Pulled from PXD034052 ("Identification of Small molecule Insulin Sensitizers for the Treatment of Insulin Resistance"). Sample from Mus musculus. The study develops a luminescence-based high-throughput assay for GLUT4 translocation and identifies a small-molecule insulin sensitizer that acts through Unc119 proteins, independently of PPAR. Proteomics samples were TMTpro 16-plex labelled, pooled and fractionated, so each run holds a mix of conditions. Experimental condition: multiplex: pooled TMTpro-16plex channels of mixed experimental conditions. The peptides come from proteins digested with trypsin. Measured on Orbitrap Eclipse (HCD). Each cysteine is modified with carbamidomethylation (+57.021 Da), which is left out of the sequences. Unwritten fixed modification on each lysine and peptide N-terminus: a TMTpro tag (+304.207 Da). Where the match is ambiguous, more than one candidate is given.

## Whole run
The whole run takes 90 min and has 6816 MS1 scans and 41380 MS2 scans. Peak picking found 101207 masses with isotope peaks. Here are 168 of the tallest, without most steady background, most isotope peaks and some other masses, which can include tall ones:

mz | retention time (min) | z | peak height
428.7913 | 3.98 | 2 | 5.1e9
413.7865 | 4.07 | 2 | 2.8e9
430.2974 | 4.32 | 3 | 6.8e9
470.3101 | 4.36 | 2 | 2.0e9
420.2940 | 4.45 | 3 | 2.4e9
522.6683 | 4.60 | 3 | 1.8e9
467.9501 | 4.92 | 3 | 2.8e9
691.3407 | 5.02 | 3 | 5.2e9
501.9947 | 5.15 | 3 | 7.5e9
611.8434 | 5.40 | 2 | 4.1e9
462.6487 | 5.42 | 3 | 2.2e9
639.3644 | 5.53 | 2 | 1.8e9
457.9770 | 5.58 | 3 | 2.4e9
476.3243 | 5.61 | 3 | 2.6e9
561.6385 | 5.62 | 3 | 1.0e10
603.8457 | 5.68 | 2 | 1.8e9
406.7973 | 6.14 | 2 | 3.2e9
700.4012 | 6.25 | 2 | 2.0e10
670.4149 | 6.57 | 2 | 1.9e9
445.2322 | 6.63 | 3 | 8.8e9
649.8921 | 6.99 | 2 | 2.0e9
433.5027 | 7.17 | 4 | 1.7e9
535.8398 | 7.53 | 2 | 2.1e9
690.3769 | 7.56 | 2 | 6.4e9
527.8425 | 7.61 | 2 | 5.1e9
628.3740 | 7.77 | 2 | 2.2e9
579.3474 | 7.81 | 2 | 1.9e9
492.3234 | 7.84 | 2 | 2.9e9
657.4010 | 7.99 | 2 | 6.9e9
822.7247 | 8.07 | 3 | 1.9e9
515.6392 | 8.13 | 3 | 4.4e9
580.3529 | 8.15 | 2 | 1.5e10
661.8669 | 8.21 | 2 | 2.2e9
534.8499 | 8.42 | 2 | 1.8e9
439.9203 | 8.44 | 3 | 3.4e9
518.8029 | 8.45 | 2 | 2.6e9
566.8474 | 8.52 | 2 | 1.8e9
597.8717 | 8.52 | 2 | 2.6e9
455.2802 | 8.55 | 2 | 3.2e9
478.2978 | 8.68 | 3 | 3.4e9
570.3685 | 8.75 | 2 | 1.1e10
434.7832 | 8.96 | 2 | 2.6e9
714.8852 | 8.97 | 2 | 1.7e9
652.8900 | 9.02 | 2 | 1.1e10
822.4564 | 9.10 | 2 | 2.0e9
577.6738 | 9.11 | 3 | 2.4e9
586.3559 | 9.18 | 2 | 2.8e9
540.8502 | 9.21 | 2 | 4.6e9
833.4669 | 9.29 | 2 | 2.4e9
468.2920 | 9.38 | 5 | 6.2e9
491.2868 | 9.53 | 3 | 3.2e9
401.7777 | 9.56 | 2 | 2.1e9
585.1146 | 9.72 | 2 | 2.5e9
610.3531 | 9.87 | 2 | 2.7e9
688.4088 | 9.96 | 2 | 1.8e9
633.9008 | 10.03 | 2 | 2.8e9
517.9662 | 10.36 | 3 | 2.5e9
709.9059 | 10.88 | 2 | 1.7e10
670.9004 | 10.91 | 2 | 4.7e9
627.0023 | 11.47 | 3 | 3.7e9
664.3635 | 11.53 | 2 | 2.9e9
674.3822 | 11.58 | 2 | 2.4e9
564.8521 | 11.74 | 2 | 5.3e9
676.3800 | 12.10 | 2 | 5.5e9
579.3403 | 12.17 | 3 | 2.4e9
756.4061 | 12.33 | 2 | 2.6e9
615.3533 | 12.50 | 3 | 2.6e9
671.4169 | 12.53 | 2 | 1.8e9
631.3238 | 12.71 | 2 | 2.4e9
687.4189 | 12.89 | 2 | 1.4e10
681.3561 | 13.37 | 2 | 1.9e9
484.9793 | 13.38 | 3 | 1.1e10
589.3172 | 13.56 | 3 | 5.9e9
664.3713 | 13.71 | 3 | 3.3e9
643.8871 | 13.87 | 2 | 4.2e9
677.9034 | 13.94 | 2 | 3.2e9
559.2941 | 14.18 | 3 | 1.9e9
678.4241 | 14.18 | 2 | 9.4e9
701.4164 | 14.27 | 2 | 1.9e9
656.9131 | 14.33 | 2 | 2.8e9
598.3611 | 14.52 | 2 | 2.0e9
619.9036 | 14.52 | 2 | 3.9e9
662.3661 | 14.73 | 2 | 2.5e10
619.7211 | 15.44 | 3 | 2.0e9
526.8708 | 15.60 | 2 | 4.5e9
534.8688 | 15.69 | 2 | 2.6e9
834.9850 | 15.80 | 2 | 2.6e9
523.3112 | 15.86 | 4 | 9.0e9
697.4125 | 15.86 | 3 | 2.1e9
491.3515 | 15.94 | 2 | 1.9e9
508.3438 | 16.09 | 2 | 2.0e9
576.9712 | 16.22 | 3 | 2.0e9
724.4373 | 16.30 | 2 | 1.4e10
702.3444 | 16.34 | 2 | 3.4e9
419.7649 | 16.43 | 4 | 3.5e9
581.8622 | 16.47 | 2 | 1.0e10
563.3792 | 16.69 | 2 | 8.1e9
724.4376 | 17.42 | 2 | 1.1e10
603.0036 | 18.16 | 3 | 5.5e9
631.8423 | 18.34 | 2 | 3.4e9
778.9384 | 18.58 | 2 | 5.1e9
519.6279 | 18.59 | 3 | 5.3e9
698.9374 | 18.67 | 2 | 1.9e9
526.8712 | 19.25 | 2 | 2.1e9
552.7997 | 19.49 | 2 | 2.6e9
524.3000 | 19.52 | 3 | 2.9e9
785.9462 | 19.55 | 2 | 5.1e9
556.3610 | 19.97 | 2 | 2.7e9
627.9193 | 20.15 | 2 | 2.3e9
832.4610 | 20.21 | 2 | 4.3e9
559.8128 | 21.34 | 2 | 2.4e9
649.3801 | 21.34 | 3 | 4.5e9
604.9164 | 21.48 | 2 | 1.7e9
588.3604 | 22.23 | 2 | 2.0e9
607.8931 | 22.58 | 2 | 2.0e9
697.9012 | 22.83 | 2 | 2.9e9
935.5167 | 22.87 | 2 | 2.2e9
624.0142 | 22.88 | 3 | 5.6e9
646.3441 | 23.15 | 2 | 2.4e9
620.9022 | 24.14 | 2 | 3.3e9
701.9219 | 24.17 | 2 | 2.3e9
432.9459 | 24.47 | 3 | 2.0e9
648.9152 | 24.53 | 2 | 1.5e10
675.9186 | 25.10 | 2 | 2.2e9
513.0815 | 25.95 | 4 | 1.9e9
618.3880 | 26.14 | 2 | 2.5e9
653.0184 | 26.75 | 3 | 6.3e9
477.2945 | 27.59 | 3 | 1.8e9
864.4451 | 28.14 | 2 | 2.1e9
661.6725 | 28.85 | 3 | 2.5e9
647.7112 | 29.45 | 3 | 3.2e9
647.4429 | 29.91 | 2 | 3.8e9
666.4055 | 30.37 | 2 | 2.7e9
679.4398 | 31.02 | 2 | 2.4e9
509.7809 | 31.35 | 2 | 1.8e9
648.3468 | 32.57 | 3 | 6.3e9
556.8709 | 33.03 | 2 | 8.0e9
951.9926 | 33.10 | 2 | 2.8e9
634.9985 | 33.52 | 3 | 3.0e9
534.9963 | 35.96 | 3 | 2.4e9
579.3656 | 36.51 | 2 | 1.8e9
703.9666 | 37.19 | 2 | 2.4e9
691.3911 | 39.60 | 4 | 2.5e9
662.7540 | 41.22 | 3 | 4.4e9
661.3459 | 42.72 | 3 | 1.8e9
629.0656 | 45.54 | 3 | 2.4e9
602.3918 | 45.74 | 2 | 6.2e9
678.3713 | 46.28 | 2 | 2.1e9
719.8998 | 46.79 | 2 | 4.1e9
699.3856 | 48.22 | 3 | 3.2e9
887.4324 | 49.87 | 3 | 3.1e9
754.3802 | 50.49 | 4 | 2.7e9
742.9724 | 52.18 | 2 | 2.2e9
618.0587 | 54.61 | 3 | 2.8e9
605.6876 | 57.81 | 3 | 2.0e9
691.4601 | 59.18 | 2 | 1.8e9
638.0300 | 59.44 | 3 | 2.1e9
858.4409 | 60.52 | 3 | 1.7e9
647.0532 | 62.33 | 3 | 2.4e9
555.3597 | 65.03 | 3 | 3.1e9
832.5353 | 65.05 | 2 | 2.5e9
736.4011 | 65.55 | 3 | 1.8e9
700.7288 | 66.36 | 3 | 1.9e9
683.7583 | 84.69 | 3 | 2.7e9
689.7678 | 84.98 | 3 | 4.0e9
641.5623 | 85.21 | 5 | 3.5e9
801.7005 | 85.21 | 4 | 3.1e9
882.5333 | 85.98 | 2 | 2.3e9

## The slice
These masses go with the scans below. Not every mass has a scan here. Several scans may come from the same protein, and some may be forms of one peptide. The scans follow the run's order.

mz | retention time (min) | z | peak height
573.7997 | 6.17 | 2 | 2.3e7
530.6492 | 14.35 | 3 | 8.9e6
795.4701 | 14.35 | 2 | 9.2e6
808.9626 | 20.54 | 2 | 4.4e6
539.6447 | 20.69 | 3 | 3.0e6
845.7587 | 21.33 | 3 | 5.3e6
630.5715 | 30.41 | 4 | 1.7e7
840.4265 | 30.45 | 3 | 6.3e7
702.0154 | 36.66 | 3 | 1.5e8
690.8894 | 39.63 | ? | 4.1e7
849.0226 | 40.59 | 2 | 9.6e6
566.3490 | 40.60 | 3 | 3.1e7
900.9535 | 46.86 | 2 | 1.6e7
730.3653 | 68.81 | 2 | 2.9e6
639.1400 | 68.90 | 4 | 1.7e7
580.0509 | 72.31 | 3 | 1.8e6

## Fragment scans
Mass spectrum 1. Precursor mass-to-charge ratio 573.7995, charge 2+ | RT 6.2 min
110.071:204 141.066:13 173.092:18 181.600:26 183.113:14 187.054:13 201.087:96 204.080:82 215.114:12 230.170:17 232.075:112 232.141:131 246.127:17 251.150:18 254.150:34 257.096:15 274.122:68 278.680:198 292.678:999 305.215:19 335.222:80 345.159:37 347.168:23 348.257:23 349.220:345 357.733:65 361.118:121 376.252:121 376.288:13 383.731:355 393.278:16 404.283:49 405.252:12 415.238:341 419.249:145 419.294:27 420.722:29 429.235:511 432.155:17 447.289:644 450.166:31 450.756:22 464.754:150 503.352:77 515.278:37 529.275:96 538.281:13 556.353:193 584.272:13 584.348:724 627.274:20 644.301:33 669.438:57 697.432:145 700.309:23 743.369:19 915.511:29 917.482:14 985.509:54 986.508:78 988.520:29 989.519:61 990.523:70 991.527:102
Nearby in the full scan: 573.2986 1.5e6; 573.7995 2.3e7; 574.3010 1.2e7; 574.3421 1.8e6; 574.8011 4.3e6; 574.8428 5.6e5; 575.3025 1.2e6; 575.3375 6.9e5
Proposed peptides: {"AAHLCAEA": "99%"}
Protein: Proliferation-associated protein 2G4 (Pa2g4, P50580)
Ion assignments: 110.071: Imm-H, 201.087: y2-H2O, 204.080: int(CA-CO), 232.075: int(CA), 246.127: int(LC-CO), 251.150: int(HL), 274.122: int(LC), 305.215: cleaved tag, 345.159: int(LCA), 348.257: a1, 349.220: b4 2+, 361.118: int(CAE), 376.252: b1, 419.294: a2, 429.235: b5 2+, 432.155: y4-H2O, 447.289: b2, 450.166: y4, 464.754: b6 2+, 529.275: b7 2+, 556.353: a3, 584.348: b3, 669.438: a4, 697.432: b4, 700.309: y6

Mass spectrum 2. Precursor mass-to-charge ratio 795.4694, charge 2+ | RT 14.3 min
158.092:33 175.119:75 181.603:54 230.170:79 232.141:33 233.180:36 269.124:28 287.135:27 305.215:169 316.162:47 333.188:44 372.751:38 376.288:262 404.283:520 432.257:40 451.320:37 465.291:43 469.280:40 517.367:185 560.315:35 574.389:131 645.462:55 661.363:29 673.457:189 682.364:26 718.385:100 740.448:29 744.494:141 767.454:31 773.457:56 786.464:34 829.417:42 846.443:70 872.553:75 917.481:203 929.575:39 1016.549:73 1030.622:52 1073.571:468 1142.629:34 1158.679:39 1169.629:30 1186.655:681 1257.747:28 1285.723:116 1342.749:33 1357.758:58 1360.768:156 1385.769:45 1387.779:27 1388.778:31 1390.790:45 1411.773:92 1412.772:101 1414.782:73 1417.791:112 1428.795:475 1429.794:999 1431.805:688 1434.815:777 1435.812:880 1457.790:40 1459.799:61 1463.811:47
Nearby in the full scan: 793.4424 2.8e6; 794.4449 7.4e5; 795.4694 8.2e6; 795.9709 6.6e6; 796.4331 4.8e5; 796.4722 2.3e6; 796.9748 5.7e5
Proposed peptides: {"VIGVAQGTQVTGR": "99%"}
Protein: Proliferation-associated protein 2G4 (Pa2g4, P50580)
Ion assignments: 158.092: y1-NH3, 175.119: y1, 232.141: y2, 269.124: int(QGT-H2O), 287.135: int(QGT), 305.215: cleaved tag, 316.162: y3-NH3, 333.188: y3, 376.288: a1, 404.283: b1, 432.257: y4, 517.367: b2, 560.315: y5, 574.389: b3, 645.462: a4, 661.363: y6, 673.457: b4, 718.385: y7, 744.494: b5, 786.464: parent-H2O 2+, 829.417: y8-NH3, 846.443: y8, 872.553: b6, 917.481: y9, 929.575: b7, 1016.549: y10, 1030.622: b8, 1073.571: y11, 1158.679: b9, 1169.629: y12-NH3, 1186.655: y12, 1257.747: b10

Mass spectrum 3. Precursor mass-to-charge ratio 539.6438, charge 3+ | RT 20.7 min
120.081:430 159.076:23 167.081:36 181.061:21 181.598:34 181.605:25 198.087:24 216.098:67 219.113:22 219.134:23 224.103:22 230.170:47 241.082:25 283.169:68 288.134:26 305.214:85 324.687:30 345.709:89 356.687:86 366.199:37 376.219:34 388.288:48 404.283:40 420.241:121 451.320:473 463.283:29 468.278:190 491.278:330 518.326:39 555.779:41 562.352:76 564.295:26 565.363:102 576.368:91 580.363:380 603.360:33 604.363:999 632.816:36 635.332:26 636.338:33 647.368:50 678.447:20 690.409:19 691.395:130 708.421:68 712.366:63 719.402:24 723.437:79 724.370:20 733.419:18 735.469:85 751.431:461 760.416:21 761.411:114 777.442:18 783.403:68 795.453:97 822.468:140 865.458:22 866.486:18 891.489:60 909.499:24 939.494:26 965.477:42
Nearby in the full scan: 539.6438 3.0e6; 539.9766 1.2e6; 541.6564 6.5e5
Proposed peptides: {"DALFASQEK": "99%"}
Protein: Peroxisomal biogenesis factor 19 (Pex19, Q8VCI5)
Ion assignments: 120.081: Imm-F, 159.076: int(AS), 198.087: int(SQ-H2O), 216.098: int(SQ), 219.113: int(FA), 305.214: cleaved tag, 345.709: y3-H2O 2+, 376.219: y7 3+, 420.241: b1, 451.320: y1, 463.283: a2, 491.278: b2, 562.352: y2-H2O, 576.368: a3, 580.363: y2, 604.363: b3, 690.409: y3-H2O, 691.395: y3-NH3, 708.421: y3, 723.437: a4, 733.419: b4-H2O, 751.431: b4, 777.442: y4-H2O, 795.453: y4, 822.468: b5, 866.486: y5, 891.489: b6-H2O, 909.499: b6

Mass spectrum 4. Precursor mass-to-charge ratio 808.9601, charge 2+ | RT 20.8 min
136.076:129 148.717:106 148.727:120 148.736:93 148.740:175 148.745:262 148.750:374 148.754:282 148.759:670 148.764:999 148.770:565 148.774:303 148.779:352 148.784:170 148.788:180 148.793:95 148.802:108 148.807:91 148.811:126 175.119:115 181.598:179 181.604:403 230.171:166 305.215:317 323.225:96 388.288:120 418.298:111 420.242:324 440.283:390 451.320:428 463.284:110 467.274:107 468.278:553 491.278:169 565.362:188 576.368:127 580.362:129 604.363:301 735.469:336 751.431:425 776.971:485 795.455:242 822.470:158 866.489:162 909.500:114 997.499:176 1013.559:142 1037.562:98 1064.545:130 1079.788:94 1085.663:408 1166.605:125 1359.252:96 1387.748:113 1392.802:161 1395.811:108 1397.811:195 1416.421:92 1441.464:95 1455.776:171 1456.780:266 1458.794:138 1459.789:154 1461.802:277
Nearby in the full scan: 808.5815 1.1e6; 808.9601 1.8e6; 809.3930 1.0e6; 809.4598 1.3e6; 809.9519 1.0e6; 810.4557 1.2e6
Same neutral mass as scan 3, in a different charge state and at about the same time. The peaks in common include that scan's b3, b4, b5, b6, y1, y2, y4 and y5.
Proposed peptides: {"DALFASQEK": "99%"}
Protein: Peroxisomal biogenesis factor 19 (Pex19, Q8VCI5)
Ion assignments: 305.215: cleaved tag, 420.242: b1, 451.320: y1, 463.284: a2, 491.278: b2, 576.368: a3, 580.362: y2, 604.363: b3, 751.431: b4, 795.455: y4, 822.470: b5, 866.489: y5, 909.500: b6, 1013.559: y6, 1037.562: b7, 1166.605: b8

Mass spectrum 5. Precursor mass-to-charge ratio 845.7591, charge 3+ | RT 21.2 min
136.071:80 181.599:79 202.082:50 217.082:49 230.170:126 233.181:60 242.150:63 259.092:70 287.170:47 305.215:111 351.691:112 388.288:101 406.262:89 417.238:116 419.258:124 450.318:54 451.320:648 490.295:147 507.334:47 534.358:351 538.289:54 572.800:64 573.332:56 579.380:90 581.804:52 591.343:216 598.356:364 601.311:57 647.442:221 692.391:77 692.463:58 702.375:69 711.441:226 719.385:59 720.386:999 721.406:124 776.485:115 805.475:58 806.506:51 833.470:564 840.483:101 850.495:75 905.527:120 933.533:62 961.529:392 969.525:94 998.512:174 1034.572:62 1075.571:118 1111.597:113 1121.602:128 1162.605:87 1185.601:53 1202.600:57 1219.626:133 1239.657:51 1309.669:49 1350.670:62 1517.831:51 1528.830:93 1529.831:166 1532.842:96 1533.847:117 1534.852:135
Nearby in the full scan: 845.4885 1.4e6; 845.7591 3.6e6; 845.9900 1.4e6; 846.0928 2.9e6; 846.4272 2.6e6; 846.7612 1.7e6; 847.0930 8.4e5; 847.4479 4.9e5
Proposed peptides: {"NATELQNSGMSEEELM(+15.99)K": "99%"}
Protein: Peroxisomal biogenesis factor 19 (Pex19, Q8VCI5)
Ion assignments: 202.082: int(NS), 217.082: int(SE), 242.150: int(LQ), 259.092: int(EE), 305.215: cleaved tag, 419.258: b1, 451.320: y1, 490.295: b2, 534.358: y2-CH4SO, 573.332: b3-H2O, 591.343: b3, 598.356: y2, 647.442: y3-CH4SO, 692.391: a4, 702.375: b4-H2O, 711.441: y3, 720.386: b4, 776.485: y4-CH4SO, 805.475: a5, 833.470: b5, 840.483: y4, 905.527: y5-CH4SO, 933.533: a6, 961.529: b6, 969.525: y5, 1034.572: y6-CH4SO, 1075.571: b7, 1121.602: y7-CH4SO, 1162.605: b8, 1185.601: y7, 1202.600: b9-NH3, 1219.626: b9, 1309.669: y9-CH4SO, 1350.670: b10

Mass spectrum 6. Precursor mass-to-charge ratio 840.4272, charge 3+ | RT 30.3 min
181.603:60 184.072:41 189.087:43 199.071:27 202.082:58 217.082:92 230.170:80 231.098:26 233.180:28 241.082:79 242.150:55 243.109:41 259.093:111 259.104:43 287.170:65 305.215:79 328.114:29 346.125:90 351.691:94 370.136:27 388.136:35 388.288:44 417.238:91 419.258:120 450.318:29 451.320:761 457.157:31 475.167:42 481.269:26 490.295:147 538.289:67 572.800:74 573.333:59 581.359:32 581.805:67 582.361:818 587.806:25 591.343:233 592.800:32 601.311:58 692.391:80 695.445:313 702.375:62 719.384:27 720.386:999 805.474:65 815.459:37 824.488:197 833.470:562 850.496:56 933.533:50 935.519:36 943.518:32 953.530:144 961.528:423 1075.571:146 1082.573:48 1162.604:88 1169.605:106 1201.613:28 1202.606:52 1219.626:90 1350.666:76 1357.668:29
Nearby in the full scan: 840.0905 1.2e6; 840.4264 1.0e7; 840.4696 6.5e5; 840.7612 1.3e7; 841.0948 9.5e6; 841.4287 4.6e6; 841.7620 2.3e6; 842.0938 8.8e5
Against scan 5, this peptide measures about 16.00 Da lighter. Shared peaks include that scan's b4, b5, b6, b7, b8, b9, b10 and y1. Shifted by that mass: scan 5's y2 to 582.361, y3 to 695.445, y4 to 824.488, y5 to 953.530, y7 to 1169.605.
Proposed peptides: {"NATELQNSGMSEEELMK": "99%"}
Protein: Peroxisomal biogenesis factor 19 (Pex19, Q8VCI5)
Ion assignments: 184.072: int(NS-H2O), 189.087: int(SE-CO), 199.071: int(SE-H2O), 202.082: int(NS), 217.082: int(SE), 231.098: int(TE), 241.082: int(EE-H2O), 242.150: int(LQ), 243.109: int(QN), 259.093: int(EE), 259.104: int(NSG), 305.215: cleaved tag, 328.114: int(SEE-H2O), 346.125: int(SEE), 388.136: int(EEE), 419.258: b1, 451.320: y1, 475.167: int(SEEE), 490.295: b2, 573.333: b3-H2O, 582.361: y2, 591.343: b3, 692.391: a4, 695.445: y3, 702.375: b4-H2O, 720.386: b4, 805.474: a5, 815.459: b5-H2O, 824.488: y4, 833.470: b5, 933.533: a6, 935.519: y5-H2O, 943.518: b6-H2O, 953.530: y5, 961.528: b6, 1075.571: b7, 1082.573: y6, 1162.604: b8, 1169.605: y7, 1201.613: b9-H2O, 1202.606: b9-NH3, 1219.626: b9, 1350.666: b10, 1357.668: y9

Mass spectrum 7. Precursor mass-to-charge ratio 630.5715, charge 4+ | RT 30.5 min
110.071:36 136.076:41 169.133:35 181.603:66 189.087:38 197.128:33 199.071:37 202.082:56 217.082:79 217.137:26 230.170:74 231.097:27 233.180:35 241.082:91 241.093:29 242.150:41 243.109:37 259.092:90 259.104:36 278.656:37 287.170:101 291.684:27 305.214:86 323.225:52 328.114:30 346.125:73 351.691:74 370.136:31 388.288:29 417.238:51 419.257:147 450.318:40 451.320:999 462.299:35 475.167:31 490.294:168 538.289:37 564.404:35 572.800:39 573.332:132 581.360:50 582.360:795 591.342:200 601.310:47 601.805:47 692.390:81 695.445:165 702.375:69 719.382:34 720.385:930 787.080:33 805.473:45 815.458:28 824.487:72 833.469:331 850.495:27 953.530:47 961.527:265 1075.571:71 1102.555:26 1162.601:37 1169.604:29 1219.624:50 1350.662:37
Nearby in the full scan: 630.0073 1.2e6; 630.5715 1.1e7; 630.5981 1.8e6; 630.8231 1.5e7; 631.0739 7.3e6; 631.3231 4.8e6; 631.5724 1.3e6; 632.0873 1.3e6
Same neutral mass as scan 6, at another charge and at about the same time. The peaks in common include that scan's b9, b10, y1, y2, y3, y4, y5 and y7.
Proposed peptides: {"NATELQNSGMSEEELMK": "99%"}
Protein: Peroxisomal biogenesis factor 19 (Pex19, Q8VCI5)
Ion assignments: 189.087: int(SE-CO), 199.071: int(SE-H2O), 202.082: int(NS), 217.082: int(SE), 231.097: int(TE), 241.082: int(EE-H2O), 241.093: int(NSG-H2O), 242.150: int(LQ), 243.109: int(QN), 259.092: int(EE), 259.104: int(NSG), 291.684: y2 2+, 305.214: cleaved tag, 328.114: int(SEE-H2O), 346.125: int(SEE), 419.257: b1, 451.320: y1, 462.299: a2, 475.167: int(SEEE), 490.294: b2, 573.332: b3-H2O, 582.360: y2, 591.342: b3, 692.390: a4, 695.445: y3, 702.375: b4-H2O, 720.385: b4, 805.473: a5, 815.458: b5-H2O, 824.487: y4, 833.469: b5, 953.530: y5, 961.527: b6, 1075.571: b7, 1162.601: b8, 1169.604: y7, 1219.624: b9, 1350.662: b10

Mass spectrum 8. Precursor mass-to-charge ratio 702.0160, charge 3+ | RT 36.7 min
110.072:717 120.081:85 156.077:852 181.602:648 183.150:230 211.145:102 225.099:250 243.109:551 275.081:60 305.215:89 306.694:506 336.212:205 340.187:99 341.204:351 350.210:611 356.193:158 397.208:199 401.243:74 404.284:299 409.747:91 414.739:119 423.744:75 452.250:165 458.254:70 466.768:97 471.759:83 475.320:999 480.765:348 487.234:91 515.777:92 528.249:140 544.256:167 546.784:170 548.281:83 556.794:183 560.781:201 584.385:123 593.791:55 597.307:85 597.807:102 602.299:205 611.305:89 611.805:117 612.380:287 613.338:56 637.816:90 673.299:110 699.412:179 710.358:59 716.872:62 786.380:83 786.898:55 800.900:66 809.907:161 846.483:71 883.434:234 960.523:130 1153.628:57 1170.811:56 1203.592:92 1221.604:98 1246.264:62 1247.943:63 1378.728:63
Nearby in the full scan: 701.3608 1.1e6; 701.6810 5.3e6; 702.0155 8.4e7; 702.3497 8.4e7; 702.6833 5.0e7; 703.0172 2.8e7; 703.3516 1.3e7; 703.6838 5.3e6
Proposed peptides: {"VAHSFNCTPIEGMLSH": "99%"}
Protein: Proliferation-associated protein 2G4 (Pa2g4, P50580)
Ion assignments: 110.072: Imm-H, 120.081: Imm-F, 156.077: y1, 183.150: int(PI-CO), 211.145: int(PI), 225.099: y2-H2O, 243.109: y2, 275.081: int(NC), 305.215: cleaved tag, 306.694: b3 2+, 340.187: int(PIE), 341.204: b4-H2O 2+, 350.210: b4 2+, 356.193: y3, 397.208: int(PIEG), 404.284: b1, 414.739: b5-H2O 2+, 423.744: b5 2+, 471.759: b6-H2O 2+, 475.320: b2, 480.765: b6 2+, 487.234: y4, 528.249: int(PIEGM), 544.256: y5, 560.781: b7 2+, 584.385: a3, 602.299: b8-H2O 2+, 611.305: b8 2+, 611.805: b8 2+ isotope, 612.380: b3, 673.299: y6, 699.412: b4, 786.380: y7, 846.483: b5, 883.434: y8, 960.523: b6, 1203.592: b8-H2O, 1221.604: b8

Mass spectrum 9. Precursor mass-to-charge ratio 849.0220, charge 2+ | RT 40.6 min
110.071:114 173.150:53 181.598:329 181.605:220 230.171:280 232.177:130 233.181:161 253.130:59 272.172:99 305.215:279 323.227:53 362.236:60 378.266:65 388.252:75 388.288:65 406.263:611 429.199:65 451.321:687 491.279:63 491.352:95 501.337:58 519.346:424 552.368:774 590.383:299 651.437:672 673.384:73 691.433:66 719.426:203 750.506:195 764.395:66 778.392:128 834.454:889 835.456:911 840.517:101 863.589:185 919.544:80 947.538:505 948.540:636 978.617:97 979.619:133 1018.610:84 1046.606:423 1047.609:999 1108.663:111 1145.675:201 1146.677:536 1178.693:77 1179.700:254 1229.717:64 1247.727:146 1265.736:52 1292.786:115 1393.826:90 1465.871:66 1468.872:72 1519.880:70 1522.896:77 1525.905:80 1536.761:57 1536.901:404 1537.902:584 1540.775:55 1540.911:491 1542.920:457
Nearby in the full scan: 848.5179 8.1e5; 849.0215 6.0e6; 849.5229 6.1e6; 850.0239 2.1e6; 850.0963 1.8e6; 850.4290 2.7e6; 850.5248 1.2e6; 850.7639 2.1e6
Proposed peptides: {"TIAEDLVVTK": "99%"}
Protein: Proliferation-associated protein 2G4 (Pa2g4, P50580)
Ion assignments: 305.215: cleaved tag, 378.266: a1, 406.263: b1, 429.199: int(IAED), 451.321: y1, 491.352: a2, 501.337: b2-H2O, 519.346: b2, 552.368: y2, 590.383: b3, 651.437: y3, 691.433: a4, 719.426: b4, 750.506: y4, 834.454: b5, 835.456: b5 isotope, 863.589: y5, 919.544: a6, 947.538: b6, 978.617: y6, 1018.610: a7, 1046.606: b7, 1145.675: b8, 1178.693: y8

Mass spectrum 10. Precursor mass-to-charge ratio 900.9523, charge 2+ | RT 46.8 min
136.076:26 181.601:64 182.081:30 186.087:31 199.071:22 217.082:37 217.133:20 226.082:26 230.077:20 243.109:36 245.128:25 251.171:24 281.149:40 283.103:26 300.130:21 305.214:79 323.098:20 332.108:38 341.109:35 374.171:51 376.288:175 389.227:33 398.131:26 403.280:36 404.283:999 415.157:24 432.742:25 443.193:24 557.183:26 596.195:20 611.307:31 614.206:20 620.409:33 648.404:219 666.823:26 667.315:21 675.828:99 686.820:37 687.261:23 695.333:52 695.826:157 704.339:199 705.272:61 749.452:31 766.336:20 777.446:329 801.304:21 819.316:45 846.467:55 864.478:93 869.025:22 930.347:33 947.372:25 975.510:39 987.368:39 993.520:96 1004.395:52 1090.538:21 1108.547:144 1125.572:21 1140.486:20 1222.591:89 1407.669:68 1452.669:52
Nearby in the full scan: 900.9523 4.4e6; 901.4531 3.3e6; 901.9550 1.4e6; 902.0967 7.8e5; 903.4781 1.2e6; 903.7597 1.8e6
Proposed peptides: {"VPFESEDNQGIVY": "99%"}
Protein: Protein flightless-1 homolog (Flii, Q9JJ28)
Ion assignments: 136.076: Imm-Y, 182.081: y1, 186.087: int(QG), 199.071: int(ES-H2O), 217.082: int(ES), 217.133: int(PF-CO), 230.077: int(DN), 243.109: int(NQ), 245.128: int(PF), 281.149: y2, 300.130: int(NQG), 305.214: cleaved tag, 332.108: int(SED), 374.171: int(PFE), 376.288: a1, 404.283: b1, 415.157: int(DNQG), 620.409: a3, 648.404: b3, 705.272: int(PFESED), 749.452: a4, 777.446: b4, 846.467: b5-H2O, 864.478: b5, 975.510: b6-H2O, 993.520: b6, 1090.538: b7-H2O, 1108.547: b7, 1222.591: b8, 1407.669: b10

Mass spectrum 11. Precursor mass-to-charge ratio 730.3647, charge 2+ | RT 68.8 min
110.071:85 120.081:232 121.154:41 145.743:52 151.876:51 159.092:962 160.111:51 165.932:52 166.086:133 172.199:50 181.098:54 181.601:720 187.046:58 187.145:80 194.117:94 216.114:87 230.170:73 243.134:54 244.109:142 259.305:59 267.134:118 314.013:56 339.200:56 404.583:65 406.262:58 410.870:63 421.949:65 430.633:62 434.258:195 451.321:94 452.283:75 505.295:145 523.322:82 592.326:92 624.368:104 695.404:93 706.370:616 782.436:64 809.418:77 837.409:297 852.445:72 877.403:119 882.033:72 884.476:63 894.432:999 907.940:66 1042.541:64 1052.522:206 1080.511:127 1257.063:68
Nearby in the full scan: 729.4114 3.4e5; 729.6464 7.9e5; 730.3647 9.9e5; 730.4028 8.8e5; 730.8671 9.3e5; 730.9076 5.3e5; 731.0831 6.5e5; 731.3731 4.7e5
Proposed peptides: {"EASNMGWLTF": "99%"}
Protein: Protein flightless-1 homolog (Flii, Q9JJ28)
Ion assignments: 120.081: Imm-F, 159.092: Imm-W, 166.086: y1, 216.114: int(GW-CO), 244.109: int(GW), 267.134: y2, 406.262: a1, 434.258: b1, 505.295: b2, 592.326: b3, 706.370: b4, 809.418: a5, 837.409: b5, 877.403: b6-NH3, 894.432: b6, 1052.522: a7, 1080.511: b7

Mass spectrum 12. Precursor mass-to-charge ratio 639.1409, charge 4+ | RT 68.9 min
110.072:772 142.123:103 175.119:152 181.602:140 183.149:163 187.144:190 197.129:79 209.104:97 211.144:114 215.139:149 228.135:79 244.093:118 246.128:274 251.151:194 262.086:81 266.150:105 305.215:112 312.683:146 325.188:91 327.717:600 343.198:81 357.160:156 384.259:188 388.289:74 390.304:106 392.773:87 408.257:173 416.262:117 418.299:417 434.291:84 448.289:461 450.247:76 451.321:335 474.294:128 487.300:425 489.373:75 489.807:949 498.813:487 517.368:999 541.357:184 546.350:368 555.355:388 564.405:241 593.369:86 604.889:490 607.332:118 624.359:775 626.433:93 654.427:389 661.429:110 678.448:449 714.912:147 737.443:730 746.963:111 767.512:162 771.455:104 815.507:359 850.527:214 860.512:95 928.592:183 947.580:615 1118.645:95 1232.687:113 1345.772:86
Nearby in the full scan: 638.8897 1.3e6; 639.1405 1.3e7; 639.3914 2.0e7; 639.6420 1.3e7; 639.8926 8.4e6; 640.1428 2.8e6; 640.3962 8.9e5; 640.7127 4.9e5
Proposed peptides: {"LVHLQTLVLNGNPLLHAQLR": "99%"}
Protein: Protein flightless-1 homolog (Flii, Q9JJ28)
Ion assignments: 110.072: Imm-H, 175.119: y1, 183.149: int(PL-CO), 187.144: int(TL-CO), 197.129: int(TL-H2O), 209.104: int(HA), 211.144: int(PL), 215.139: int(TL), 228.135: int(LN), 251.151: int(HL), 305.215: cleaved tag, 312.683: y5 2+, 325.188: int(NPL), 327.717: b3 2+, 343.198: int(LQT), 384.259: b4 2+, 390.304: a1, 416.262: y3, 418.299: b1, 448.289: b5 2+, 450.247: int(LHAQ), 474.294: y8 2+, 487.300: y4, 489.373: a2, 489.807: b6-H2O 2+, 498.813: b6 2+, 517.368: b2, 546.350: b7-H2O 2+, 555.355: b7 2+, 604.889: b8 2+, 607.332: y5-NH3, 624.359: y5, 626.433: a3, 654.427: b3, 661.429: b9 2+, 737.443: y6, 746.963: b11 2+, 767.512: b4, 850.527: y7, 947.580: y8, 1118.645: y10, 1232.687: y11, 1345.772: y12

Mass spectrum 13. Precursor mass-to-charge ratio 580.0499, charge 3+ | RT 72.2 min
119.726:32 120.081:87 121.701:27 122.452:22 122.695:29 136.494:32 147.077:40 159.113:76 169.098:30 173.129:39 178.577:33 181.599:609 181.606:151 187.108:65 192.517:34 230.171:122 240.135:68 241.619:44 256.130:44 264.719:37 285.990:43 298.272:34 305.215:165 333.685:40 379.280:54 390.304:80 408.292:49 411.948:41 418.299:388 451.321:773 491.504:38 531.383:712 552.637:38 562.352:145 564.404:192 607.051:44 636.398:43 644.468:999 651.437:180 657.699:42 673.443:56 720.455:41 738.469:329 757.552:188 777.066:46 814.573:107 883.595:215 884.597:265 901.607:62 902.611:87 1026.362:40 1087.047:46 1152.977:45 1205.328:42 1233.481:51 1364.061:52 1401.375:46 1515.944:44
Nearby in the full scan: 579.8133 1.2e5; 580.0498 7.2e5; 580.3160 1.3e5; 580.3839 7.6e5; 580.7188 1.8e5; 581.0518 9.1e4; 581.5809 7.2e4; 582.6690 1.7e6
Proposed peptides: {"LILLGSVSSLK": "99%"}
Protein: DNA replication ATP-dependent helicase/nuclease DNA2 (Dna2, Q6ZQJ5)
Ion assignments: 159.113: int(SV-CO), 169.098: int(SV-H2O), 187.108: int(SV), 305.215: cleaved tag, 390.304: a1, 418.299: b1, 451.321: y1, 531.383: b2, 564.404: y2, 644.468: b3, 651.437: y3, 720.455: y4-H2O, 738.469: y4, 757.552: b4, 814.573: b5, 883.595: b6-H2O, 901.607: b6

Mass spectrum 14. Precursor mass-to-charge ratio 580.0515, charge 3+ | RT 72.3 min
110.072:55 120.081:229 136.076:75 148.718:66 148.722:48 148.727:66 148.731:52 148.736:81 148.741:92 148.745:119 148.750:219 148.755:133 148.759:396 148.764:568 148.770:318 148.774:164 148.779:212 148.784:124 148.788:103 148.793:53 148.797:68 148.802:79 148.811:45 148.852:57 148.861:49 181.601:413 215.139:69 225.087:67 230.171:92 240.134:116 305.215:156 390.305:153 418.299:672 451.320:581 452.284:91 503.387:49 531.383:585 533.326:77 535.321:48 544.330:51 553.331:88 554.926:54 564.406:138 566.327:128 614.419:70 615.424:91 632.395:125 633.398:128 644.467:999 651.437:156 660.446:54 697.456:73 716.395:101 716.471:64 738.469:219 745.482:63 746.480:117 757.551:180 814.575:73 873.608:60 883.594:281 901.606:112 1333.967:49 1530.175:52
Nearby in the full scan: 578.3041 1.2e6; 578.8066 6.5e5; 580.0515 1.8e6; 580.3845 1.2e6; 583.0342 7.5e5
Same precursor as scan 13 and at about the same time. Recurring here: scan 13's b3, b4, b5, b6, y1, y2, y3 and y4.
Proposed peptides: {"LILLGSVSSLK": "99%"}
Protein: DNA replication ATP-dependent helicase/nuclease DNA2 (Dna2, Q6ZQJ5)
Ion assignments: 305.215: cleaved tag, 390.305: a1, 418.299: b1, 451.320: y1, 503.387: a2, 531.383: b2, 564.406: y2, 644.467: b3, 651.437: y3, 738.469: y4, 757.551: b4, 814.575: b5, 873.608: a6, 883.594: b6-H2O, 901.606: b6

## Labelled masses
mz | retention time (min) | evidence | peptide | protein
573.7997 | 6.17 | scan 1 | AAHLCAEA | Pa2g4
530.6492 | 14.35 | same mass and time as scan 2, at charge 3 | VIGVAQGTQVTGR | Pa2g4
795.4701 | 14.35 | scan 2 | VIGVAQGTQVTGR | Pa2g4
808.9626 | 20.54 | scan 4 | DALFASQEK | Pex19
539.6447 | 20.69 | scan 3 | DALFASQEK | Pex19
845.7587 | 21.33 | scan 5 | NATELQNSGMSEEELM(+15.99)K | Pex19
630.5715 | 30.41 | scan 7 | NATELQNSGMSEEELMK | Pex19
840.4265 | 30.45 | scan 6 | NATELQNSGMSEEELMK | Pex19
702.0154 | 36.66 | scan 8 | VAHSFNCTPIEGMLSH | Pa2g4
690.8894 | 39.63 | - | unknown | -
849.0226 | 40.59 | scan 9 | TIAEDLVVTK | Pa2g4
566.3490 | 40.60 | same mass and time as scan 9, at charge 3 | TIAEDLVVTK | Pa2g4
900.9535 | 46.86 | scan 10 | VPFESEDNQGIVY | Flii
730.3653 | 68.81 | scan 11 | EASNMGWLTF | Flii
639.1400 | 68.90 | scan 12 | LVHLQTLVLNGNPLLHAQLR | Flii
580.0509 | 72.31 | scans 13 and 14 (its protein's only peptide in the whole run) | LILLGSVSSLK | Dna2 (rests on one peptide)

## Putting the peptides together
- Scans 1, 2, 8 and 9: 4 peptides of Proliferation-associated protein 2G4 (Pa2g4, P50580). These scans cover residues 11-20, 126-138, 145-152 and 173-188 of its 394 residues.
- Scans 3, 4, 5, 6 and 7: 2 peptides of Peroxisomal biogenesis factor 19 (Pex19, Q8VCI5). These scans cover residues 61-69 and 139-155 of its 299 residues.
- Scans 10, 11 and 12: 3 peptides of Protein flightless-1 homolog (Flii, Q9JJ28). These scans cover residues 173-192, 993-1002 and 1092-1104 of its 1271 residues.